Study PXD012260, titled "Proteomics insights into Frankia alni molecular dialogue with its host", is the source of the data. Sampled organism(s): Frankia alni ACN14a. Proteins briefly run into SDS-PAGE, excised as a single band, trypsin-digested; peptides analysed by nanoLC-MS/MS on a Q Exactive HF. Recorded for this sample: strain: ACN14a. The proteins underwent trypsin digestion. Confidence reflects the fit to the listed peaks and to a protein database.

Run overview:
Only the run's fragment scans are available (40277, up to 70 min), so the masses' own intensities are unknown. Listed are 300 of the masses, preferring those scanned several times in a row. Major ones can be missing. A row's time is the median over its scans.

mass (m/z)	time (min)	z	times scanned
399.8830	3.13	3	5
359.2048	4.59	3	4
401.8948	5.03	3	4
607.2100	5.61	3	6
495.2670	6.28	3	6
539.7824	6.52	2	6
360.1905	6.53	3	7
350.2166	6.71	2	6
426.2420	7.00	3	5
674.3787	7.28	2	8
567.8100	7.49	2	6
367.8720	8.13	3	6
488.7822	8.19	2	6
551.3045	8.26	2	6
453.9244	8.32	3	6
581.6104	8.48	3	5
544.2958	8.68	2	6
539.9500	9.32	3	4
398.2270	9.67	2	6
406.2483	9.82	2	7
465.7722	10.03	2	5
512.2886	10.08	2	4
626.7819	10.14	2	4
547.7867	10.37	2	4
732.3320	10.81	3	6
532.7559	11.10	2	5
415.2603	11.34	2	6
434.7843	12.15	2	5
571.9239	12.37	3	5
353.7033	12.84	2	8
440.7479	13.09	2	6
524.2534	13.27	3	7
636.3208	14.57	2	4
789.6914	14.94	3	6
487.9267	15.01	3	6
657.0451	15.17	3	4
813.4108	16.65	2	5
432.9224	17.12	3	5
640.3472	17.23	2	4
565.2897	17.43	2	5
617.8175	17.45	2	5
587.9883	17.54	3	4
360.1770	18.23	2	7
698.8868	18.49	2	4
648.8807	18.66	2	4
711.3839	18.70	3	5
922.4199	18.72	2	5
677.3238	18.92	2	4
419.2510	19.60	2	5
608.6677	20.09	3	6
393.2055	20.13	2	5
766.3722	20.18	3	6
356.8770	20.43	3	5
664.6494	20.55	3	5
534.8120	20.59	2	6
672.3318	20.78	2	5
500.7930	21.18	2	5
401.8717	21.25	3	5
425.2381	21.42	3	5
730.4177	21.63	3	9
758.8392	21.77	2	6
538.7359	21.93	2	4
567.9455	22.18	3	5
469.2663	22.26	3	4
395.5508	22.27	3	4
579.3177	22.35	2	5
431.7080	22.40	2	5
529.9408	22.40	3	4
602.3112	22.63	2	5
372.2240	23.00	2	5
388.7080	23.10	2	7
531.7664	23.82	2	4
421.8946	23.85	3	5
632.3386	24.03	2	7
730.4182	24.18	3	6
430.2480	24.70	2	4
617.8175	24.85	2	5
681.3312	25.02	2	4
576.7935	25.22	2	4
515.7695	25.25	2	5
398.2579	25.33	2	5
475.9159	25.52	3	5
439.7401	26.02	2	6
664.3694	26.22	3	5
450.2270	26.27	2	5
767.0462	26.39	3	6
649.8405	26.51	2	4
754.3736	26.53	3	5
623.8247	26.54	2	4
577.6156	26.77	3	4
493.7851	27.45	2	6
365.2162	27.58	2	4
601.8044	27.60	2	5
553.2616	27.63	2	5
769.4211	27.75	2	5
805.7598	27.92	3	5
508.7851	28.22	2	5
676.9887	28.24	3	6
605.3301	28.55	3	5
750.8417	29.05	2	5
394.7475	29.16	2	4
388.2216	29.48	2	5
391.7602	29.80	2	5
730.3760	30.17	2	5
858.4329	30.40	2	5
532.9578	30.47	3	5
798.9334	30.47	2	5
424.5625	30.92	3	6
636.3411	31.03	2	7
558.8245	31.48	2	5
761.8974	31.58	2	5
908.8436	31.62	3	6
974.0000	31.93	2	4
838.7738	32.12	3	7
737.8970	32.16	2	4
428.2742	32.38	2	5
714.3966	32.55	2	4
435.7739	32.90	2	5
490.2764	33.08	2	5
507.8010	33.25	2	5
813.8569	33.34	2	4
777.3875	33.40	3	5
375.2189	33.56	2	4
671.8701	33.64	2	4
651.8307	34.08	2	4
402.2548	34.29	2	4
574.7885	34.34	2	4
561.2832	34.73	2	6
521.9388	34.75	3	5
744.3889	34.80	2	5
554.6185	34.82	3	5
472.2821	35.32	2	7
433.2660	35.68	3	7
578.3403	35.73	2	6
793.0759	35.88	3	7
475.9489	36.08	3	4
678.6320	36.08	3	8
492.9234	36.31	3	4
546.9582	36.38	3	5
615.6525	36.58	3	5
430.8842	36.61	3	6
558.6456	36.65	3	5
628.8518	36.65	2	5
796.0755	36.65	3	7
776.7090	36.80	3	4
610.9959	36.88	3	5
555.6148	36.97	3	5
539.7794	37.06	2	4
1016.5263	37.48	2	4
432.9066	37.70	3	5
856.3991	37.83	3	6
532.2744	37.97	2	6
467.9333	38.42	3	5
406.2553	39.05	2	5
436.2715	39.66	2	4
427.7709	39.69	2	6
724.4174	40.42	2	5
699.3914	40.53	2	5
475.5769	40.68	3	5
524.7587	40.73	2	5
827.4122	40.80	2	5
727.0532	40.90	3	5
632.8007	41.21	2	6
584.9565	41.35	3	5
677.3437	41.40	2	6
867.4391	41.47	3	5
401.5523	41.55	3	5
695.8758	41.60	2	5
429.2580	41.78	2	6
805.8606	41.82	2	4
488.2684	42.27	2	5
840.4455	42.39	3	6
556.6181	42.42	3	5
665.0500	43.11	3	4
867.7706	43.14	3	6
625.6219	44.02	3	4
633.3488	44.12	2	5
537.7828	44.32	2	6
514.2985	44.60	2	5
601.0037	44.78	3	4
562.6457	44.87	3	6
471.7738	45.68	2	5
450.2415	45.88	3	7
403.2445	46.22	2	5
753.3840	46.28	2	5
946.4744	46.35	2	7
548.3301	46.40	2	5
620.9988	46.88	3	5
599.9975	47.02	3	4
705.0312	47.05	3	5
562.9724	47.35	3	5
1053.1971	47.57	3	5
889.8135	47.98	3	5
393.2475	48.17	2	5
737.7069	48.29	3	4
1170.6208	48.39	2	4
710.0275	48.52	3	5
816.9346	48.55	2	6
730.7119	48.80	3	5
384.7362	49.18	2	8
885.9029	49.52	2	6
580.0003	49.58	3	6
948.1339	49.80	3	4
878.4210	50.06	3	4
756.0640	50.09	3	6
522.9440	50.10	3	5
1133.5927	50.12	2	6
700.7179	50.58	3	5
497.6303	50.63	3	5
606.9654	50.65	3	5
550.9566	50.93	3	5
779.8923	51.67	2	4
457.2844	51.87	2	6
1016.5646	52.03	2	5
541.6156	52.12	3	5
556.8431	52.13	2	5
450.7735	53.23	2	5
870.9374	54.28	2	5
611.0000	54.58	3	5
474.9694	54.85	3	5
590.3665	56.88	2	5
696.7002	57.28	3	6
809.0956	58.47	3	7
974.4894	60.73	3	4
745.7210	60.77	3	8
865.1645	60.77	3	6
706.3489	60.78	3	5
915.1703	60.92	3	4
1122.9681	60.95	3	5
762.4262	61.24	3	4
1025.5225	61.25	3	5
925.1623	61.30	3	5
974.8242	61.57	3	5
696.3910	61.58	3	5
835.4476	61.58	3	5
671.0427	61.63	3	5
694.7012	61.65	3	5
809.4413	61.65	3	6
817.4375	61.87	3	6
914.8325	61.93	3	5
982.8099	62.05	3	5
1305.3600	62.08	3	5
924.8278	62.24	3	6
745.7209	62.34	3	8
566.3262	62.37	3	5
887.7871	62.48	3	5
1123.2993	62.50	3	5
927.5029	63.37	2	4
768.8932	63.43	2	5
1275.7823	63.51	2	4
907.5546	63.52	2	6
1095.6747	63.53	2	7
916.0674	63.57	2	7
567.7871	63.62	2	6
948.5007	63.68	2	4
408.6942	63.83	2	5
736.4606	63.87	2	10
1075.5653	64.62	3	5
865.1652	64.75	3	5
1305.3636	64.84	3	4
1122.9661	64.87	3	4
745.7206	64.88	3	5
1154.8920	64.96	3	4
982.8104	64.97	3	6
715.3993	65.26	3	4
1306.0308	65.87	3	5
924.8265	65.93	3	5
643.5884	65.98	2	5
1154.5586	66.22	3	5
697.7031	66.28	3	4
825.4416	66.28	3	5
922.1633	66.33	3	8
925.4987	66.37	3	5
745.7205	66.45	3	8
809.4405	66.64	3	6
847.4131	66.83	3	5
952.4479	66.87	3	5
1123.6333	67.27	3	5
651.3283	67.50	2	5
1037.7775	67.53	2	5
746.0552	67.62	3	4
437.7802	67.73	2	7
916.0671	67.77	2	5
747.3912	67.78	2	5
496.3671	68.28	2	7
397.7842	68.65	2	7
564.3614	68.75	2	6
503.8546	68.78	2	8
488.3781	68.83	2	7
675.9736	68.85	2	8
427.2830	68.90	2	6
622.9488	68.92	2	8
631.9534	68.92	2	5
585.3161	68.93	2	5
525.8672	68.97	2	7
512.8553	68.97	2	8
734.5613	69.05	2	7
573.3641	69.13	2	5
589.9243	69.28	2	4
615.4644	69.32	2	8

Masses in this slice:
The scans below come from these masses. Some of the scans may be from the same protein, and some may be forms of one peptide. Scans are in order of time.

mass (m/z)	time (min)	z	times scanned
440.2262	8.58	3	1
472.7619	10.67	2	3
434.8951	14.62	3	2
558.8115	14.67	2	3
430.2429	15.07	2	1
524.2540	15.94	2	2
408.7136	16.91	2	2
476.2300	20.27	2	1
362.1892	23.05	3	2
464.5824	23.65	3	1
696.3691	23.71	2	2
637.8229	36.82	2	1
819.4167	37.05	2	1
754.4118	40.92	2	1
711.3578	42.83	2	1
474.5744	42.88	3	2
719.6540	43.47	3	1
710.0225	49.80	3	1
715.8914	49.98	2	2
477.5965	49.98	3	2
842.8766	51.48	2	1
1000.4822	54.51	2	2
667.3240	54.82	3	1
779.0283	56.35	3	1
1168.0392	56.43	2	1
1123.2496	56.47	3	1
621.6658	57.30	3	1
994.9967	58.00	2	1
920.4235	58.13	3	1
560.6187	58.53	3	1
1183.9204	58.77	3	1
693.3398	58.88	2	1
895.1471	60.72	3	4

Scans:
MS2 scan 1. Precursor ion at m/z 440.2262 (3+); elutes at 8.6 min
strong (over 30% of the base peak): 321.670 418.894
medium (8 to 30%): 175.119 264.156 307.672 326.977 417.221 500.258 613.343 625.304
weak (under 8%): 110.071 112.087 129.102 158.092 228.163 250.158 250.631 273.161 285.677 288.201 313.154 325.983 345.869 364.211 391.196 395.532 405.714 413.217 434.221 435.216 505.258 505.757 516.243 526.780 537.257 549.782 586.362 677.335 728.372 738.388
Best hit: VRRDDLM[Oxidation]GNAR (near certain)
Labelled peaks: 175.119 y1; 417.221 y4; 677.335 y6; 264.156 b4^2; 321.670 b5^2; 537.257 b9^2; 158.092 y1-NH3; 500.258 y5-CH4SO; 613.343 y6-CH4SO; 728.372 y7-CH4SO; 625.304 b5-NH3; 313.154 b5-NH3^2; 738.388 b6-NH3; 418.894 precursor-CH4SO^3; 434.221 precursor-H2O^3; 112.087 imm. R-NH3

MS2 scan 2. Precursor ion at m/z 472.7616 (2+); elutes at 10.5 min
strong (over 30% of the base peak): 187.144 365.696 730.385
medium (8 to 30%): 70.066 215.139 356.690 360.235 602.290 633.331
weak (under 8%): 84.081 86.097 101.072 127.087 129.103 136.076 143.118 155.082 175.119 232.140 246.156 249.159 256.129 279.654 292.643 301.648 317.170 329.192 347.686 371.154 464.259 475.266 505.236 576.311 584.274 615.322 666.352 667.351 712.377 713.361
Best hit: TLPGTDGRK (near certain)
Labelled peaks: 360.235 y3; 475.266 y4; 576.311 y5; 633.331 y6; 317.170 y6^2; 730.385 y7; 365.696 y7^2; 215.139 b2; 129.103 y1-H2O; 279.654 y5-H2O^2; 615.322 y6-H2O; 712.377 y7-H2O; 713.361 y7-NH3; 356.690 y7-H2O^2; 187.144 a2; 127.087 PG-CO internal; 155.082 PG internal; 256.129 PGT internal; 371.154 PGTD internal; 70.066 imm. P; 84.081 imm. K-NH3; 86.097 imm. L/I

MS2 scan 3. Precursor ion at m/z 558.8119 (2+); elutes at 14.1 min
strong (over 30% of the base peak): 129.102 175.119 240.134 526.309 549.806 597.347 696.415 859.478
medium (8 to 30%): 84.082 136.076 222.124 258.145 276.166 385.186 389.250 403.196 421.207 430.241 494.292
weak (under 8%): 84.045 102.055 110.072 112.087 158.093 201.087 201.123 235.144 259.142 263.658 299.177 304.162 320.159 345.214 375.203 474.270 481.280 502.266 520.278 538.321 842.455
Best hit: EKYVAHLTR (near certain)
Labelled peaks: 175.119 y1; 276.166 y2; 389.250 y3; 526.309 y4; 263.658 y4^2; 597.347 y5; 299.177 y5^2; 696.415 y6; 859.478 y7; 430.241 y7^2; 494.292 y8^2; 258.145 b2; 421.207 b3; 520.278 b4; 158.093 y1-NH3; 259.142 y2-NH3; 842.455 y7-NH3; 240.134 b2-H2O; 403.196 b3-H2O; 502.266 b4-H2O; 102.055 a1; 549.806 precursor-H2O^2; 84.045 imm. E-H2O; 84.082 imm. K-NH3; 110.072 imm. H; 112.087 imm. R-NH3; 136.076 imm. Y

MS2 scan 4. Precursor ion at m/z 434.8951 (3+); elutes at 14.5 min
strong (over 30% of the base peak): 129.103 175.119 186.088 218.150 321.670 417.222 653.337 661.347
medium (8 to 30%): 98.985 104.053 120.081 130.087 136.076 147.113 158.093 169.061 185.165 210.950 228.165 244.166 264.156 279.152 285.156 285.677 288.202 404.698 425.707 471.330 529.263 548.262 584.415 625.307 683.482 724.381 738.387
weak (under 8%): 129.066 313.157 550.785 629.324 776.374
Relative to scan 1, this peptide measures about 15.99 Da lighter. Recurring here: scan 1's b4^2, b5^2, y1 and y4. Shifted by that mass, divided by the ion's charge: scan 1's b9^2 to 529.263, y6 to 661.347.
Best hit: VRRDDLMGNAR (near certain)
Labelled peaks: 175.119 y1; 417.222 y4; 548.262 y5; 661.347 y6; 776.374 y7; 264.156 b4^2; 321.670 b5^2; 529.263 b9^2; 158.093 y1-NH3; 120.081 b2-NH3^2; 625.307 b5-NH3; 313.157 b5-NH3^2; 738.387 b6-NH3; 186.088 NA internal; 104.053 imm. M

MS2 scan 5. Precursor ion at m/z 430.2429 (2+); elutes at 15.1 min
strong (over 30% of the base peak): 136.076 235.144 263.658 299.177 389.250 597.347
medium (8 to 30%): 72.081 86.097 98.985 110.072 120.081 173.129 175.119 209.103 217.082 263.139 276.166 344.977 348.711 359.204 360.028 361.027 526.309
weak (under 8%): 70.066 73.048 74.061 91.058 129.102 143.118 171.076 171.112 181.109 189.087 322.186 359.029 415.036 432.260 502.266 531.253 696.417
Against scan 3, the neutral mass is about 257.14 Da lighter. The peaks in common include scan 3's y1, y2, y3, y4, y4^2, y5, y5^2 and y6. Shifted by that mass: that scan's b4 to 263.139 (b2 here).
Best hit: YVAHLTR (near certain)
Labelled peaks: 175.119 y1; 276.166 y2; 389.250 y3; 526.309 y4; 263.658 y4^2; 597.347 y5; 299.177 y5^2; 696.417 y6; 348.711 y6^2; 263.139 b2; 235.144 a2; 143.118 VA-CO internal; 171.112 VA internal; 181.109 AH-CO internal; 209.103 AH internal; 322.186 AHL internal; 72.081 imm. V; 74.061 imm. T; 86.097 imm. L/I; 110.072 imm. H; 136.076 imm. Y

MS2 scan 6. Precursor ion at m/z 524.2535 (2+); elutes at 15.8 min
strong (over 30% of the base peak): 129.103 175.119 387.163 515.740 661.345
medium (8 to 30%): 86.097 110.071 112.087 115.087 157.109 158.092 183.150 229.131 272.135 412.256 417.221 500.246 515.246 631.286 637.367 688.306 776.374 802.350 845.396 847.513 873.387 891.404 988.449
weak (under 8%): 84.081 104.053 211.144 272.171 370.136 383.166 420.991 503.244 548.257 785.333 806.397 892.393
Against scan 4, this peptide measures about 255.17 Da lighter. The peaks in common include that scan's y1, y4, y5, y6 and y7.
Best hit: RDDLMGNAR (near certain)
Labelled peaks: 175.119 y1; 417.221 y4; 548.257 y5; 661.345 y6; 776.374 y7; 891.404 y8; 272.135 b2; 387.163 b3; 500.246 b4; 631.286 b5; 688.306 b6; 802.350 b7; 873.387 b8; 157.109 y1-H2O; 158.092 y1-NH3; 229.131 y2-NH3; 370.136 b3-NH3; 845.396 a8; 515.246 precursor-H2O^2; 515.740 precursor-NH3^2; 86.097 imm. L/I; 104.053 imm. M; 112.087 imm. R-NH3

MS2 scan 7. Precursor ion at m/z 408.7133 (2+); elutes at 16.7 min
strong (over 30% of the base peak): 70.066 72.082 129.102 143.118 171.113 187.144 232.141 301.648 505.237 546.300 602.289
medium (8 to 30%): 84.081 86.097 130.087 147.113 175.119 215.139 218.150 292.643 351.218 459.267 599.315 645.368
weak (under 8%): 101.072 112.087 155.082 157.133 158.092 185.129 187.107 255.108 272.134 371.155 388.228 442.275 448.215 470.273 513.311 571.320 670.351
Compared with scan 2, this peptide measures about 128.10 Da lighter. Shared peaks include scan 2's b2. Shifted by that mass, divided by the ion's charge: scan 2's y3 to 232.141 (y2 here), y5 to 448.215 (y4 here), y6 to 505.237 (y5 here), y7 to 602.289 (y6 here), y7^2 to 301.648 (y6^2 here).
Best hit: TLPGTDGR (near certain)
Labelled peaks: 175.119 y1; 232.141 y2; 448.215 y4; 505.237 y5; 602.289 y6; 301.648 y6^2; 215.139 b2; 158.092 y1-NH3; 292.643 y6-H2O^2; 187.144 a2; 155.082 PG internal; 371.155 PGTD internal; 70.066 imm. P; 86.097 imm. L/I; 112.087 imm. R-NH3
Looks chimeric with: AVVSAVNR (2+), giving 171.113 b2; 388.228 y3; 459.267 y4; 546.300 y5; 645.368 y6

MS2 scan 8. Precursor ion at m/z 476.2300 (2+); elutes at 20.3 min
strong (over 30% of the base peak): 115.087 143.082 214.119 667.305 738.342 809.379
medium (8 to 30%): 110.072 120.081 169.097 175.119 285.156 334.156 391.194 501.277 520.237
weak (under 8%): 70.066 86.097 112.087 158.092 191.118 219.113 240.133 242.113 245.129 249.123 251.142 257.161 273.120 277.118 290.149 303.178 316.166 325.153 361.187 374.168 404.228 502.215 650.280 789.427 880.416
Best hit: AAAAFETDR (near certain)
Labelled peaks: 175.119 y1; 290.149 y2; 391.194 y3; 520.237 y4; 667.305 y5; 334.156 y5^2; 738.342 y6; 809.379 y7; 880.416 y8; 143.082 b2; 214.119 b3; 285.156 b4; 158.092 y1-NH3; 273.120 y2-NH3; 374.168 y3-NH3; 650.280 y5-NH3; 325.153 y5-H2O^2; 115.087 a2; 257.161 a4; 191.118 AF-CO internal; 219.113 AF internal; 249.123 FE-CO internal; 277.118 FE internal; 361.187 AAAF internal; 112.087 imm. R-NH3; 120.081 imm. F
Looks chimeric with: IRFVTGDHPTGAR (3+), giving 303.178 y3; 404.228 y4; 501.277 y5; 789.427 b7

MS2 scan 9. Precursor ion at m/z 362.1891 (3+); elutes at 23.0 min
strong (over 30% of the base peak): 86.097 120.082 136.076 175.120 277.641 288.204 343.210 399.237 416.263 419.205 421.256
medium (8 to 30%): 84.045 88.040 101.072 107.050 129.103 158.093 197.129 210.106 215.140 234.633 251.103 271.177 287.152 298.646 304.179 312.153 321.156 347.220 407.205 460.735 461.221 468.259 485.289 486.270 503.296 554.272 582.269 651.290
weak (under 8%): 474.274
Best hit: FRDYSQLR (near certain)
Labelled peaks: 175.120 y1; 288.204 y2; 416.263 y3; 503.296 y4; 304.179 b2; 419.205 b3; 210.106 b3^2; 582.269 b4; 158.093 y1-NH3; 271.177 y2-NH3; 399.237 y3-NH3; 485.289 y4-H2O; 486.270 y4-NH3; 460.735 y7-NH3^2; 287.152 b2-NH3; 651.290 b5-H2O; 554.272 a4; 251.103 YS internal; 84.045 imm. Q-NH3; 86.097 imm. L/I; 88.040 imm. D; 101.072 imm. Q; 120.082 imm. F; 136.076 imm. Y

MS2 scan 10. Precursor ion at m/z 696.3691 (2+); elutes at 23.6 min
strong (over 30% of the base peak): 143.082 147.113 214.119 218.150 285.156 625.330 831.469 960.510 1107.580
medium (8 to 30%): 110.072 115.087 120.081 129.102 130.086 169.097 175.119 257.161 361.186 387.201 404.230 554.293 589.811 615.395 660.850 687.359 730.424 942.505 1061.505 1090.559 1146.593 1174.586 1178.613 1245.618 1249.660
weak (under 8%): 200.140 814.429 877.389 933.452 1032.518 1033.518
Relative to scan 8, the neutral mass is about 440.28 Da heavier. The peaks in common include that scan's b2, b3 and b4. Shifted by that mass: that scan's y1 to 615.395 (y5 here), y2 to 730.424 (y6 here), y3 to 831.469 (y7 here), y4 to 960.510 (y8 here), y5 to 1107.580 (y9 here).
Best hit: AAAAFETDRQLAK (near certain)
Labelled peaks: 147.113 y1; 218.150 y2; 615.395 y5; 730.424 y6; 831.469 y7; 960.510 y8; 1107.580 y9; 554.293 y9^2; 1178.613 y10; 589.811 y10^2; 1249.660 y11; 625.330 y11^2; 660.850 y12^2; 143.082 b2; 214.119 b3; 285.156 b4; 933.452 b9; 1061.505 b10; 1174.586 b11; 1245.618 b12; 129.102 y1-H2O; 130.086 y1-NH3; 200.140 y2-H2O; 942.505 y8-H2O; 1090.559 y9-NH3; 115.087 a2; 257.161 a4; 1146.593 a11; 687.359 precursor-H2O^2; 361.186 AAAF internal; 120.081 imm. F

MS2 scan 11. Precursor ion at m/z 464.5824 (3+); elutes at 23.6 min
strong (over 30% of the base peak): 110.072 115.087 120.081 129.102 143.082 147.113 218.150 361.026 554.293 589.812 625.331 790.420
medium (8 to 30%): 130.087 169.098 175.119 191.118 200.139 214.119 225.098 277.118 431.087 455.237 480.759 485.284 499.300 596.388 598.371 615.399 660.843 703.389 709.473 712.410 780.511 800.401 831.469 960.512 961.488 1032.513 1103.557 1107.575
The same neutral mass as scan 10, in a different charge state and at about the same time. Shared peaks include that scan's y5, y7, y8, y9, y9^2, y10^2, y11^2 and y12^2.
Best hit: AAAAFETDRQLAK (near certain)
Labelled peaks: 147.113 y1; 218.150 y2; 615.399 y5; 831.469 y7; 960.512 y8; 480.759 y8^2; 1107.575 y9; 554.293 y9^2; 589.812 y10^2; 625.331 y11^2; 660.843 y12^2; 143.082 b2; 214.119 b3; 129.102 y1-H2O; 130.087 y1-NH3; 200.139 y2-H2O; 598.371 y5-NH3; 712.410 y6-H2O; 115.087 a2; 277.118 FE internal; 120.081 imm. F

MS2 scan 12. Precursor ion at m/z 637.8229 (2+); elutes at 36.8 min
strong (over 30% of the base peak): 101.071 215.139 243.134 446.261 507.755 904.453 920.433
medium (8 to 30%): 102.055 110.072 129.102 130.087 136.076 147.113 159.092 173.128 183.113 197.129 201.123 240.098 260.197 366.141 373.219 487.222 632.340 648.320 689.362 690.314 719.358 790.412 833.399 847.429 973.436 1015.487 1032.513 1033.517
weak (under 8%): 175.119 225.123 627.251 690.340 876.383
Best hit: LEQGGTGWGELK (near certain)
Labelled peaks: 147.113 y1; 260.197 y2; 446.261 y4; 632.340 y5; 689.362 y6; 790.412 y7; 847.429 y8; 904.453 y9; 1032.513 y10; 243.134 b2; 129.102 y1-H2O; 130.087 y1-NH3; 1015.487 y10-NH3; 507.755 y10-H2O^2; 225.123 b2-H2O; 215.139 a2; 101.071 imm. Q; 102.055 imm. E; 159.092 imm. W

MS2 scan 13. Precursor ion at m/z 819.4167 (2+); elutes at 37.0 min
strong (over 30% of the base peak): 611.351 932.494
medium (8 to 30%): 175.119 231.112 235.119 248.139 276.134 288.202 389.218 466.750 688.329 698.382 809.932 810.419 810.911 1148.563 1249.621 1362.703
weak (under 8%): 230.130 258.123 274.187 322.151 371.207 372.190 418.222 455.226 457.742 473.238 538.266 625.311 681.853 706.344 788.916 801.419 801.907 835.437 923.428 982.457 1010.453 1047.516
Best hit: QFLTTDPHSPPELR (near certain)
Labelled peaks: 175.119 y1; 288.202 y2; 611.351 y5; 698.382 y6; 835.437 y7; 418.222 y7^2; 932.494 y8; 466.750 y8^2; 1047.516 y9; 1148.563 y10; 1249.621 y11; 625.311 y11^2; 1362.703 y12; 681.853 y12^2; 276.134 b2; 389.218 b3; 706.344 b6; 457.742 y8-H2O^2; 258.123 b2-H2O; 371.207 b3-H2O; 372.190 b3-NH3; 473.238 b4-NH3; 688.329 b6-H2O; 923.428 b8-NH3; 1010.453 b9-NH3; 248.139 a2; 810.419 precursor-H2O^2; 810.911 precursor-NH3^2; 235.119 PH internal; 322.151 PHS internal

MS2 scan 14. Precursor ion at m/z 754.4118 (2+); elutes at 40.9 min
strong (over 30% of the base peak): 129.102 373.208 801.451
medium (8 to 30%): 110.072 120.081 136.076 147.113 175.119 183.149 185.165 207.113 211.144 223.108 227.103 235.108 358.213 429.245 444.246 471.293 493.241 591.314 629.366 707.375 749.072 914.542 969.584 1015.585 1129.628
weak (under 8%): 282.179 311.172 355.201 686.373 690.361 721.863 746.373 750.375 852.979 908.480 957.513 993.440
Best hit: SYKNTIPLFAPEK (near certain)
Labelled peaks: 147.113 y1; 373.208 y3; 444.246 y4; 591.314 y5; 801.451 y7; 914.542 y8; 1015.585 y9; 1129.628 y10; 629.366 y11^2; 493.241 b4; 707.375 b6; 129.102 y1-H2O; 355.201 y3-H2O; 223.108 a2; 183.149 IP-CO internal; 211.144 IP internal; 227.103 PE internal; 358.213 PLF internal; 120.081 imm. F; 136.076 imm. Y

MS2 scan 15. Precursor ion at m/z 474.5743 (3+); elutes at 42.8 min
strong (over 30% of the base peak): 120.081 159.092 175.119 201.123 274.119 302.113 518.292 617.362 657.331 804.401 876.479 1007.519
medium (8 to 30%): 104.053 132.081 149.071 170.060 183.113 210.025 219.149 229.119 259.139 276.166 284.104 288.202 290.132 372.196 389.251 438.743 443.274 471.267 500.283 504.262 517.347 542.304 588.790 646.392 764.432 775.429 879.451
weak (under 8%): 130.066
Best hit: LDWMTEETKLR (near certain)
Labelled peaks: 175.119 y1; 288.202 y2; 517.347 y4; 646.392 y5; 775.429 y6; 876.479 y7; 438.743 y7^2; 1007.519 y8; 504.262 y8^2; 229.119 b2; 588.790 y9-NH3^2; 201.123 a2; 104.053 imm. M; 159.092 imm. W
Looks chimeric with: RGASVADFVEITR (3+), giving 276.166 y2; 389.251 y3; 471.267 b5; 518.292 y4; 542.304 b6; 617.362 y5; 657.331 b7; 764.432 y6; 804.401 b8

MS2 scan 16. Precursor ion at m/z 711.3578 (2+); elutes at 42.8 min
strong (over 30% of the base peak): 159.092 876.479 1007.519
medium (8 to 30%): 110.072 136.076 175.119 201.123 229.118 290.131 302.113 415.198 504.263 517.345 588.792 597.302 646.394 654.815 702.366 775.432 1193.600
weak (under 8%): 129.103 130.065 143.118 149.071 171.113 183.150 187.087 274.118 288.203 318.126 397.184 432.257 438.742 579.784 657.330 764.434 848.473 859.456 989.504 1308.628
Same neutral mass as scan 15, at another charge and at about the same time. Shared peaks include that scan's y2, y4, y5, y6, y7, y7^2, y8 and y8^2.
Best hit: LDWMTEETKLR (near certain)
Labelled peaks: 175.119 y1; 288.203 y2; 517.345 y4; 646.394 y5; 775.432 y6; 876.479 y7; 438.742 y7^2; 1007.519 y8; 504.263 y8^2; 1193.600 y9; 597.302 y9^2; 1308.628 y10; 654.815 y10^2; 229.118 b2; 415.198 b3; 859.456 y7-NH3; 989.504 y8-H2O; 588.792 y9-NH3^2; 397.184 b3-H2O; 201.123 a2; 274.118 DW-CO internal; 290.131 WM-CO internal; 302.113 DW internal; 318.126 WM internal; 159.092 imm. W

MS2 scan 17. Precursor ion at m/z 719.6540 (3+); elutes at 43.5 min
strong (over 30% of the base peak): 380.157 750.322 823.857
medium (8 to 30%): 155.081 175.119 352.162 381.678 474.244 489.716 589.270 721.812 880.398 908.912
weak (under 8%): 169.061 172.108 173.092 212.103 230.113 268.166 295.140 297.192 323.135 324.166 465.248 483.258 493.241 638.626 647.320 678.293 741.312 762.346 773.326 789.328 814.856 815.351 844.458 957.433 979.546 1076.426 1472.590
Best hit: EGGPGLFGSYVDTDDRNSDR (near certain)
Labelled peaks: 175.119 y1; 647.320 y5; 324.166 y5^2; 762.346 y6; 381.678 y6^2; 489.716 y8^2; 678.293 y11^2; 721.812 y12^2; 750.322 y13^2; 823.857 y14^2; 880.398 y15^2; 908.912 y16^2; 957.433 y17^2; 638.626 y17^3; 1076.426 y9-NH3; 741.312 y13-H2O^2; 814.856 y14-H2O^2; 169.061 b2-H2O; 323.135 b4-H2O; 380.157 b5-H2O; 493.241 b6-H2O; 155.081 GP internal; 212.103 GGP internal; 268.166 PGL internal; 815.351 y14-H2O^2 13C

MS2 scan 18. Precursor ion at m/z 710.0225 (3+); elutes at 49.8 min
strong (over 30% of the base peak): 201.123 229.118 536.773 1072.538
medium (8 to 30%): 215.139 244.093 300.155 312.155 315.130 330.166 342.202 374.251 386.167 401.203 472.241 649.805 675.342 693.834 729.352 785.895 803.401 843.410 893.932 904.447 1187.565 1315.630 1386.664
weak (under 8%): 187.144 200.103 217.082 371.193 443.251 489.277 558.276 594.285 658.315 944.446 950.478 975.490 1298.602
Best hit: DIITDLAAQDPATQGEDARK (near certain)
Labelled peaks: 374.251 y3; 489.277 y4; 675.342 y6; 803.401 y7; 904.447 y8; 975.490 y9; 1072.538 y10; 536.773 y10^2; 1187.565 y11; 594.285 y11^2; 1315.630 y12; 658.315 y12^2; 1386.664 y13; 693.834 y13^2; 729.352 y14^2; 785.895 y15^2; 843.410 y16^2; 893.932 y17^2; 950.478 y18^2; 229.118 b2; 342.202 b3; 443.251 b4; 558.276 b5; 1298.602 y12-NH3; 649.805 y12-NH3^2; 201.123 a2; 187.144 IT-CO internal; 200.103 AQ internal; 215.139 IT internal; 217.082 TD internal; 244.093 QD internal; 300.155 DLA internal; 312.155 ITD-H2O internal; 315.130 AQD internal; 330.166 ITD internal; 371.193 DLAA internal; 386.167 AAQD internal; 401.203 TDLA internal

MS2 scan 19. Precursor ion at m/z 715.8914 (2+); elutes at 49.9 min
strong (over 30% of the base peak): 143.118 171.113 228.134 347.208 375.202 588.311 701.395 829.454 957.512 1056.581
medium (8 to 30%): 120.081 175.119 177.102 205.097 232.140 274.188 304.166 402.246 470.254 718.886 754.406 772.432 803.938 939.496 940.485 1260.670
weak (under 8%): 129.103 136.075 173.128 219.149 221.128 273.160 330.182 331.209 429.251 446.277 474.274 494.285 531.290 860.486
Best hit: AVGFVQGAIGEAVGR (near certain)
Labelled peaks: 175.119 y1; 232.140 y2; 331.209 y3; 402.246 y4; 531.290 y5; 588.311 y6; 701.395 y7; 772.432 y8; 829.454 y9; 957.512 y10; 1056.581 y11; 1260.670 y13; 171.113 b2; 228.134 b3; 375.202 b4; 474.274 b5; 939.496 y10-H2O; 940.485 y10-NH3; 470.254 y10-H2O^2; 143.118 a2; 347.208 a4; 446.277 a5; 177.102 GF-CO internal; 205.097 GF internal; 304.166 VGF internal; 120.081 imm. F

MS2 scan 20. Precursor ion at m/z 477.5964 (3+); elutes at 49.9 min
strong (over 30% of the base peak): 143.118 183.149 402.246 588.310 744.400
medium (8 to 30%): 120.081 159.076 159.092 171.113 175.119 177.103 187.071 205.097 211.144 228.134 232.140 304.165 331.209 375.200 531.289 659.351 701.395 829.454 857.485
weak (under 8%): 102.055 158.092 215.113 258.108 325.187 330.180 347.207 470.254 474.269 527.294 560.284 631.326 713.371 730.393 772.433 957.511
The same neutral mass as scan 19, in a different charge state and at about the same time. Recurring here: scan 19's y3, y4, y5, y6, y7, y8, y9 and y10.
Best hit: AVGFVQGAIGEAVGR (near certain)
Labelled peaks: 175.119 y1; 232.140 y2; 331.209 y3; 402.246 y4; 531.289 y5; 588.310 y6; 701.395 y7; 772.433 y8; 829.454 y9; 957.511 y10; 171.113 b2; 228.134 b3; 375.200 b4; 474.269 b5; 659.351 b7; 730.393 b8; 158.092 y1-NH3; 215.113 y2-NH3; 470.254 y10-H2O^2; 143.118 a2; 347.207 a4; 159.076 GE-CO internal; 177.103 GF-CO internal; 187.071 GE internal; 205.097 GF internal; 258.108 GEA internal; 304.165 VGF internal; 102.055 imm. E; 120.081 imm. F

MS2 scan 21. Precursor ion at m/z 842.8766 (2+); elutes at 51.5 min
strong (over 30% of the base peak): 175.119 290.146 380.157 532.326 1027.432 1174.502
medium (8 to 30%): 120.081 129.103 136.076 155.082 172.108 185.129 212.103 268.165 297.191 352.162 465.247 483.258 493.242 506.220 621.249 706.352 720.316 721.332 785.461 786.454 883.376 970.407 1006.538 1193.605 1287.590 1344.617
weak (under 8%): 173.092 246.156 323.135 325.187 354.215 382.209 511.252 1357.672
Relative to scan 17, this peptide measures about 472.20 Da lighter. Shared peaks include scan 17's y1. Moved by the same mass, divided by the ion's charge: scan 17's y6 to 290.146 (y2 here), y17^2 to 721.332 (y13^2 here).
Best hit: EGGPGLFGSYVDTDDR (near certain)
Labelled peaks: 175.119 y1; 290.146 y2; 506.220 y4; 621.249 y5; 720.316 y6; 883.376 y7; 970.407 y8; 1027.432 y9; 1174.502 y10; 1287.590 y11; 1344.617 y12; 721.332 y13^2; 511.252 b6; 323.135 b4-H2O; 380.157 b5-H2O; 493.242 b6-H2O; 483.258 a6; 155.082 GP internal; 212.103 GGP internal; 268.165 PGL internal; 325.187 GPGL internal; 120.081 imm. F; 136.076 imm. Y

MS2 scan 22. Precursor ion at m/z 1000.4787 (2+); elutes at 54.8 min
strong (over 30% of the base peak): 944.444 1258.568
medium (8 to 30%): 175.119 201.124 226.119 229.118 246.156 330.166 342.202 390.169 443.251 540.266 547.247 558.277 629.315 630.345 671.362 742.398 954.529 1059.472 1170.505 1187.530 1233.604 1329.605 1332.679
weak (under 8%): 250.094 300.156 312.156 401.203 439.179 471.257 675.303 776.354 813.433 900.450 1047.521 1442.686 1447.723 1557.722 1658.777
Relative to scan 18, this peptide measures about 128.10 Da lighter. Recurring here: that scan's b2, b3, b4 and b5. Shifted by that mass: scan 18's y3 to 246.156 (y2 here), y6 to 547.247 (y5 here), y7 to 675.303 (y6 here), y8 to 776.354 (y7 here), y10 to 944.444 (y9 here).
Best hit: DIITDLAAQDPATQGEDAR (near certain)
Labelled peaks: 175.119 y1; 246.156 y2; 547.247 y5; 675.303 y6; 776.354 y7; 944.444 y9; 1059.472 y10; 1187.530 y11; 1258.568 y12; 1329.605 y13; 1442.686 y14; 1557.722 y15; 1658.777 y16; 229.118 b2; 342.202 b3; 443.251 b4; 558.277 b5; 671.362 b6; 742.398 b7; 813.433 b8; 1170.505 y11-NH3; 540.266 b5-H2O; 201.124 a2; 300.156 DLA internal; 312.156 ITD-H2O internal; 330.166 ITD internal; 401.203 TDLA internal

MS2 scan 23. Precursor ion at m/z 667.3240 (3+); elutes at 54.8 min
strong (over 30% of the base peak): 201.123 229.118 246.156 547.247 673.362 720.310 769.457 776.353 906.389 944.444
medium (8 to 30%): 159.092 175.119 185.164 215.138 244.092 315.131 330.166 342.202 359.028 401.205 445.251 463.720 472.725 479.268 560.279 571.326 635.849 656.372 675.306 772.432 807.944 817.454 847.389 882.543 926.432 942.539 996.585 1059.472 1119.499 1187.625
Same neutral mass as scan 22, at another charge and at about the same time. The peaks in common include that scan's b3, y1, y2, y5, y6, y7, y9 and y10.
Best hit: DIITDLAAQDPATQGEDAR (near certain)
Labelled peaks: 175.119 y1; 246.156 y2; 547.247 y5; 675.306 y6; 776.353 y7; 847.389 y8; 944.444 y9; 472.725 y9^2; 1059.472 y10; 229.118 b2; 342.202 b3; 926.432 y9-H2O; 463.720 y9-H2O^2; 201.123 a2; 215.138 IT internal; 244.092 QD internal; 315.131 AQD internal; 330.166 ITD internal; 401.205 TDLA internal

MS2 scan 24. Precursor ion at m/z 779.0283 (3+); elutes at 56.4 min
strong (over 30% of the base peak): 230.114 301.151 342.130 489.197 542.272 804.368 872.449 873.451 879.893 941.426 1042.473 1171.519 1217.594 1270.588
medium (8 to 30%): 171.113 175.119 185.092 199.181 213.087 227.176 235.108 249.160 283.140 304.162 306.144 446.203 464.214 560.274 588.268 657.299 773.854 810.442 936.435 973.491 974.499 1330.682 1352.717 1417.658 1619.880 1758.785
Best hit: SAAAYLPDEFVETHFDFYGR (near certain)
Labelled peaks: 175.119 y1; 542.272 y4; 657.299 y5; 804.368 y6; 941.426 y7; 1042.473 y8; 1171.519 y9; 1270.588 y10; 1417.658 y11; 773.854 y12^2; 1758.785 y14; 879.893 y14^2; 936.435 y15^2; 230.114 b3; 301.151 b4; 464.214 b5; 283.140 b4-H2O; 446.203 b5-H2O; 185.092 PD-CO internal; 213.087 PD internal; 235.108 AY internal; 306.144 AAY internal; 342.130 PDE internal; 489.197 PDEF internal; 588.268 PDEFV internal

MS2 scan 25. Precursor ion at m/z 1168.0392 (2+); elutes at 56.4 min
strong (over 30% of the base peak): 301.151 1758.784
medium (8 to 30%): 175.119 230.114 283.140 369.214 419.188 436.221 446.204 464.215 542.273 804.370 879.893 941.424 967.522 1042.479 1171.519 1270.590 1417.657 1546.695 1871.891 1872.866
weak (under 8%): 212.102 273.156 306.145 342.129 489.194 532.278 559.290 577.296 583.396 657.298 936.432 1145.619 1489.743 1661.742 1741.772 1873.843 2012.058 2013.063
The same neutral mass as scan 24, in a different charge state and at about the same time. The peaks in common include scan 24's y7, y8, y9, y10, y11, y14, y14^2 and y15^2.
Best hit: SAAAYLPDEFVETHFDFYGR (near certain)
Labelled peaks: 175.119 y1; 542.273 y4; 657.298 y5; 804.370 y6; 941.424 y7; 1042.479 y8; 1171.519 y9; 1270.590 y10; 1417.657 y11; 1546.695 y12; 1661.742 y13; 1758.784 y14; 879.893 y14^2; 936.432 y15^2; 230.114 b3; 301.151 b4; 464.215 b5; 577.296 b6; 1741.772 y14-NH3; 212.102 b3-H2O; 283.140 b4-H2O; 446.204 b5-H2O; 559.290 b6-H2O; 273.156 a4; 436.221 a5; 306.145 AAY internal; 342.129 PDE internal

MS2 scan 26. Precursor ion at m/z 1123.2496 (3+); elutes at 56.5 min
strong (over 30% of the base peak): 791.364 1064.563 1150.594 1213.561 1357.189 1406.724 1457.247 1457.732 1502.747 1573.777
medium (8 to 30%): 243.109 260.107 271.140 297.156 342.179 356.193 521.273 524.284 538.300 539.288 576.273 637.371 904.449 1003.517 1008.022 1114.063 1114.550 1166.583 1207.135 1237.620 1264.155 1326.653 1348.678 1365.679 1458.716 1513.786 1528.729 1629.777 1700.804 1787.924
Best hit: VNGALTVGENIGDLGGLTIAHQAYVISQGGEASR (near certain)
Labelled peaks: 576.273 y6; 791.364 y8; 904.449 y9; 1003.517 y10; 1166.583 y11; 1237.620 y12; 1365.679 y13; 1502.747 y14; 1573.777 y15; 1787.924 y17; 1008.022 y20^2; 1064.563 y21^2; 1150.594 y23^2; 1207.135 y24^2; 1264.155 y25^2; 1357.189 y27^2; 1406.724 y28^2; 1457.247 y29^2; 1513.786 y30^2; 271.140 b3; 342.179 b4; 1348.678 y27-NH3^2; 538.300 b6-H2O; 539.288 b6-NH3; 637.371 b7-H2O; 243.109 NGA internal; 356.193 NGAL internal

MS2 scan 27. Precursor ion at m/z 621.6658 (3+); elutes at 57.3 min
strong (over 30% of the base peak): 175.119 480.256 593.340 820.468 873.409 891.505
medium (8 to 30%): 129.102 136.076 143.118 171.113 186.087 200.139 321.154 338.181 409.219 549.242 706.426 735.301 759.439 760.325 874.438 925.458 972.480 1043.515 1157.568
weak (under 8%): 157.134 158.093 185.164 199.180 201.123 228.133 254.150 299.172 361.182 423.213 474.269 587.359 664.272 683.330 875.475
Best hit: AKAQMDDLVANLLAAYR (near certain)
Labelled peaks: 175.119 y1; 338.181 y2; 409.219 y3; 480.256 y4; 593.340 y5; 706.426 y6; 820.468 y7; 891.505 y8; 200.139 b2; 760.325 b7; 873.409 b8; 972.480 b9; 1043.515 b10; 1157.568 b11; 158.093 y1-NH3; 321.154 y2-NH3; 254.150 b3-NH3; 143.118 VA-CO internal; 171.113 VA internal; 186.087 AN internal; 228.133 NL internal; 299.172 ANL internal; 136.076 imm. Y

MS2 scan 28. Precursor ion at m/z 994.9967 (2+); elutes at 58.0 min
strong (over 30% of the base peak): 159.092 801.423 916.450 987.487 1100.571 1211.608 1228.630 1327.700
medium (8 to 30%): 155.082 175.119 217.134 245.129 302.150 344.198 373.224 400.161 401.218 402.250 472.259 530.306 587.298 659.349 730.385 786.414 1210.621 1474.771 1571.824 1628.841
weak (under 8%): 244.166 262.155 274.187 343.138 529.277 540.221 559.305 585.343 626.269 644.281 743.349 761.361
Best hit: SSWGPFVQLADAAEQQVR (near certain)
Labelled peaks: 175.119 y1; 274.187 y2; 402.250 y3; 530.306 y4; 659.349 y5; 730.385 y6; 801.423 y7; 916.450 y8; 987.487 y9; 1100.571 y10; 1228.630 y11; 1327.700 y12; 1474.771 y13; 1571.824 y14; 786.414 y14^2; 1628.841 y15; 761.361 b7; 1210.621 y11-H2O; 1211.608 y11-NH3; 343.138 b3-H2O; 400.161 b4-H2O; 644.281 b6-H2O; 743.349 b7-H2O; 155.082 GP internal; 217.134 PF-CO internal; 245.129 PF internal; 302.150 GPF internal; 344.198 PFV internal; 401.218 GPFV internal; 472.259 PFVQ internal; 585.343 PFVQL internal; 159.092 imm. W

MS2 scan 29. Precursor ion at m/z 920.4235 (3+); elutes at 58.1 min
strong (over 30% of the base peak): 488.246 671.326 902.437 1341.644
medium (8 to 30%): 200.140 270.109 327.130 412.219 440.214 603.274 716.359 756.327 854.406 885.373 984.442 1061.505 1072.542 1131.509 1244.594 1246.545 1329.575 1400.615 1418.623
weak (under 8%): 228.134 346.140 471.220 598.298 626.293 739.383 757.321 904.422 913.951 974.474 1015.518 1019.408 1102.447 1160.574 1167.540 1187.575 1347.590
Best hit: NLDEFHEVFDTAPGDGLWLDPTDR (near certain)
Labelled peaks: 488.246 y4; 603.274 y5; 716.359 y6; 902.437 y7; 1015.518 y8; 1072.542 y9; 1187.575 y10; 1244.594 y11; 1341.644 y12; 671.326 y12^2; 228.134 b2; 756.327 b6; 885.373 b7; 984.442 b8; 1131.509 b9; 1246.545 b10; 1347.590 b11; 1418.623 b12; 471.220 y4-NH3; 1329.575 b11-H2O; 1400.615 b12-H2O; 200.140 a2; 270.109 PGD internal; 327.130 PGDG internal; 440.214 PGDGL internal; 626.293 PGDGLW internal

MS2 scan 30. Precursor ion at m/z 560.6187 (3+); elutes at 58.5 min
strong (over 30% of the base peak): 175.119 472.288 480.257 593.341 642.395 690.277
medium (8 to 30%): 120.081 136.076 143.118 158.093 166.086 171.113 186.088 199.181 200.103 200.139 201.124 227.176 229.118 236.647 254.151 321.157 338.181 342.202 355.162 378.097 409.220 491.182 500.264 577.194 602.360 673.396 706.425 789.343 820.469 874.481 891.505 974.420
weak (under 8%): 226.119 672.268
Against scan 27, this peptide measures about 183.14 Da lighter. The peaks in common include scan 27's y1, y2, y3, y4, y5, y6, y7 and y8. Shifted by that mass: that scan's b7 to 577.194 (b5 here), b8 to 690.277 (b6 here), b9 to 789.343 (b7 here), b11 to 974.420 (b9 here).
Best hit: AQM[Oxidation]DDLVANLLAAYR (near certain)
Labelled peaks: 175.119 y1; 338.181 y2; 409.220 y3; 480.257 y4; 593.341 y5; 706.425 y6; 820.469 y7; 891.505 y8; 200.103 b2; 577.194 b5; 690.277 b6; 789.343 b7; 974.420 b9; 158.093 y1-NH3; 321.157 y2-NH3; 874.481 y8-NH3; 672.268 b6-H2O; 143.118 VA-CO internal; 171.113 VA internal; 186.088 AN internal; 199.181 LL-CO internal; 201.124 DL-CO internal; 227.176 LL internal; 229.118 DL internal; 378.097 M[Oxidation]DD internal; 491.182 M[Oxidation]DDL internal; 136.076 imm. Y

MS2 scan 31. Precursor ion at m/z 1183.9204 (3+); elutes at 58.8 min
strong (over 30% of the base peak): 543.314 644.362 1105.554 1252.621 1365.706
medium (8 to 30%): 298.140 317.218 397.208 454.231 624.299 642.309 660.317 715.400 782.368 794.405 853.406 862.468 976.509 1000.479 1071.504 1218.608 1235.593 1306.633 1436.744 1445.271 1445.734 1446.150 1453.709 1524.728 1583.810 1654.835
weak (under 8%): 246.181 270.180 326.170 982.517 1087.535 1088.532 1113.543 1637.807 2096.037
Best hit: GIVSDSTPVEQPKDPDASAAFALFENFATPEAVK at M+1 (near certain)
Labelled peaks: 246.181 y2; 317.218 y3; 543.314 y5; 644.362 y6; 715.400 y7; 862.468 y8; 976.509 y9; 1105.554 y10; 1252.621 y11; 1365.706 y12; 1436.744 y13; 1583.810 y14; 1654.835 y15; 2096.037 y20; 1218.608 y23^2; 270.180 b3; 660.317 b7; 1113.543 b11; 1453.709 b14; 1087.535 y10-H2O; 1088.532 y10-NH3; 1235.593 y11-NH3; 454.231 b5-H2O; 642.309 b7-H2O; 298.140 PEA internal; 326.170 PVE internal; 397.208 PEAV internal; 624.299 PKDPDA internal

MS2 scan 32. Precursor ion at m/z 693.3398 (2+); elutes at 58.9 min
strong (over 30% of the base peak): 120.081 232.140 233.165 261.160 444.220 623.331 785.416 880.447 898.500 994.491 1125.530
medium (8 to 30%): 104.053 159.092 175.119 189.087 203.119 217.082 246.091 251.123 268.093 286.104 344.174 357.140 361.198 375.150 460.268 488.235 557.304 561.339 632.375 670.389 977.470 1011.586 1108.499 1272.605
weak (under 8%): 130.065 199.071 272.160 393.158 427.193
Best hit: LFMNWAYVWR (very likely)
Labelled peaks: 175.119 y1; 361.198 y2; 460.268 y3; 623.331 y4; 880.447 y6; 994.491 y7; 1125.530 y8; 1272.605 y9; 261.160 b2; 344.174 y2-NH3; 977.470 y7-NH3; 1108.499 y8-NH3; 488.235 b4-H2O; 233.165 a2; 246.091 MN internal; 393.158 FMN internal; 104.053 imm. M; 120.081 imm. F; 159.092 imm. W

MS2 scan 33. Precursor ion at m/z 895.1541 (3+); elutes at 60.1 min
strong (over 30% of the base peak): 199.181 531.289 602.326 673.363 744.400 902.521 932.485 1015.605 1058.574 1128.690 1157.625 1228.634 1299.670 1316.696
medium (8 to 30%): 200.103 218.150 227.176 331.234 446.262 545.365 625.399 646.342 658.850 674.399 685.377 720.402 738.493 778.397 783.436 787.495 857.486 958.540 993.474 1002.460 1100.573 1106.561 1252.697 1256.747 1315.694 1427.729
Best hit: LLGLGEHPDPAGAAQQILDLETLLAK (very likely)
Labelled peaks: 218.150 y2; 331.234 y3; 545.365 y5; 787.495 y7; 902.521 y8; 1015.605 y9; 1128.690 y10; 1256.747 y11; 227.176 b2; 720.402 b7; 932.485 b9; 1100.573 b11; 1228.634 b13; 1299.670 b14; 1427.729 b15; 778.397 b16^2; 199.181 a2; 200.103 AQ internal

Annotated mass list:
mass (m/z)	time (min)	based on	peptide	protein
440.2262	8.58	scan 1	VRRDDLM[Oxidation]GNAR	Zinc metalloendopeptidase (Q0RIC1)
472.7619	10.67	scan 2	TLPGTDGRK	trpS
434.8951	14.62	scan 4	VRRDDLMGNAR	Zinc metalloendopeptidase (Q0RIC1)
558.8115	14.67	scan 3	EKYVAHLTR	Zinc metalloendopeptidase (Q0RIC1)
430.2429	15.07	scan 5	YVAHLTR	Zinc metalloendopeptidase (Q0RIC1)
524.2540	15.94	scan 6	RDDLMGNAR	Zinc metalloendopeptidase (Q0RIC1)
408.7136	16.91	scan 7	TLPGTDGR	trpS
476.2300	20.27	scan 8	AAAAFETDR	Zinc metalloendopeptidase (Q0RIC1)
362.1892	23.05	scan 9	FRDYSQLR	Zinc metalloendopeptidase (Q0RIC1)
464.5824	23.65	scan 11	AAAAFETDRQLAK	Zinc metalloendopeptidase (Q0RIC1)
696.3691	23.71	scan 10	AAAAFETDRQLAK	Zinc metalloendopeptidase (Q0RIC1)
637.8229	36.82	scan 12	LEQGGTGWGELK	trpS
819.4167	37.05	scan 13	QFLTTDPHSPPELR	Zinc metalloendopeptidase (Q0RIC1)
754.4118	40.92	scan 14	SYKNTIPLFAPEK	trpS
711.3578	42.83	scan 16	LDWMTEETKLR	Zinc metalloendopeptidase (Q0RIC1)
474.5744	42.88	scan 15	LDWMTEETKLR	Zinc metalloendopeptidase (Q0RIC1)
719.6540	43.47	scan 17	EGGPGLFGSYVDTDDRNSDR	Zinc metalloendopeptidase (Q0RIC1)
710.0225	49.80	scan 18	DIITDLAAQDPATQGEDARK	Zinc metalloendopeptidase (Q0RIC1)
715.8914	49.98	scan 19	AVGFVQGAIGEAVGR	Zinc metalloendopeptidase (Q0RIC1)
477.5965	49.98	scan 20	AVGFVQGAIGEAVGR	Zinc metalloendopeptidase (Q0RIC1)
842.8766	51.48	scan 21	EGGPGLFGSYVDTDDR	Zinc metalloendopeptidase (Q0RIC1)
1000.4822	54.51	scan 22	DIITDLAAQDPATQGEDAR	Zinc metalloendopeptidase (Q0RIC1)
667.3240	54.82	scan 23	DIITDLAAQDPATQGEDAR	Zinc metalloendopeptidase (Q0RIC1)
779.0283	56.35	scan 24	SAAAYLPDEFVETHFDFYGR	Zinc metalloendopeptidase (Q0RIC1)
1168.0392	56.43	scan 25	SAAAYLPDEFVETHFDFYGR	Zinc metalloendopeptidase (Q0RIC1)
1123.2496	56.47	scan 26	VNGALTVGENIGDLGGLTIAHQAYVISQGGEASR	Zinc metalloendopeptidase (Q0RIC1)
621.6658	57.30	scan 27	AKAQMDDLVANLLAAYR	Zinc metalloendopeptidase (Q0RIC1)
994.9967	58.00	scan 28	SSWGPFVQLADAAEQQVR	Zinc metalloendopeptidase (Q0RIC1)
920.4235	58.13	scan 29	NLDEFHEVFDTAPGDGLWLDPTDR	Zinc metalloendopeptidase (Q0RIC1)
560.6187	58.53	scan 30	AQM[Oxidation]DDLVANLLAAYR	Zinc metalloendopeptidase (Q0RIC1)
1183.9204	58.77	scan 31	GIVSDSTPVEQPKDPDASAAFALFENFATPEAVK at M+1	trpS
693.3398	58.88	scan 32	LFMNWAYVWR	Zinc metalloendopeptidase (Q0RIC1)
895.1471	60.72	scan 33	LLGLGEHPDPAGAAQQILDLETLLAK	Zinc metalloendopeptidase (Q0RIC1)

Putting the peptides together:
- Scans 1, 3, 4, 5, 6, 8, 9, 10, 11, 13, 15, 16, 17, 18, 19, 20, 21, 22, 23, 24, 25, 26, 27, 28, 29, 30, 32 and 33: 22 peptides of Zinc metalloendopeptidase (FRAAL4107, Q0RIC1). These scans cover residues 63-100, 148-167, 195-229, 316-335, 350-364, 375-391, 397-407, 425-456, 570-603, 609-618, 628-641 and 647-670 of its 674 residues.
- Scans 2, 7, 12, 14 and 31: 5 peptides of Tryptophan--tRNA ligase (trpS, Q0RCC0). These scans cover residues 200-208, 212-224, 232-265 and 271-282 of its 341 residues.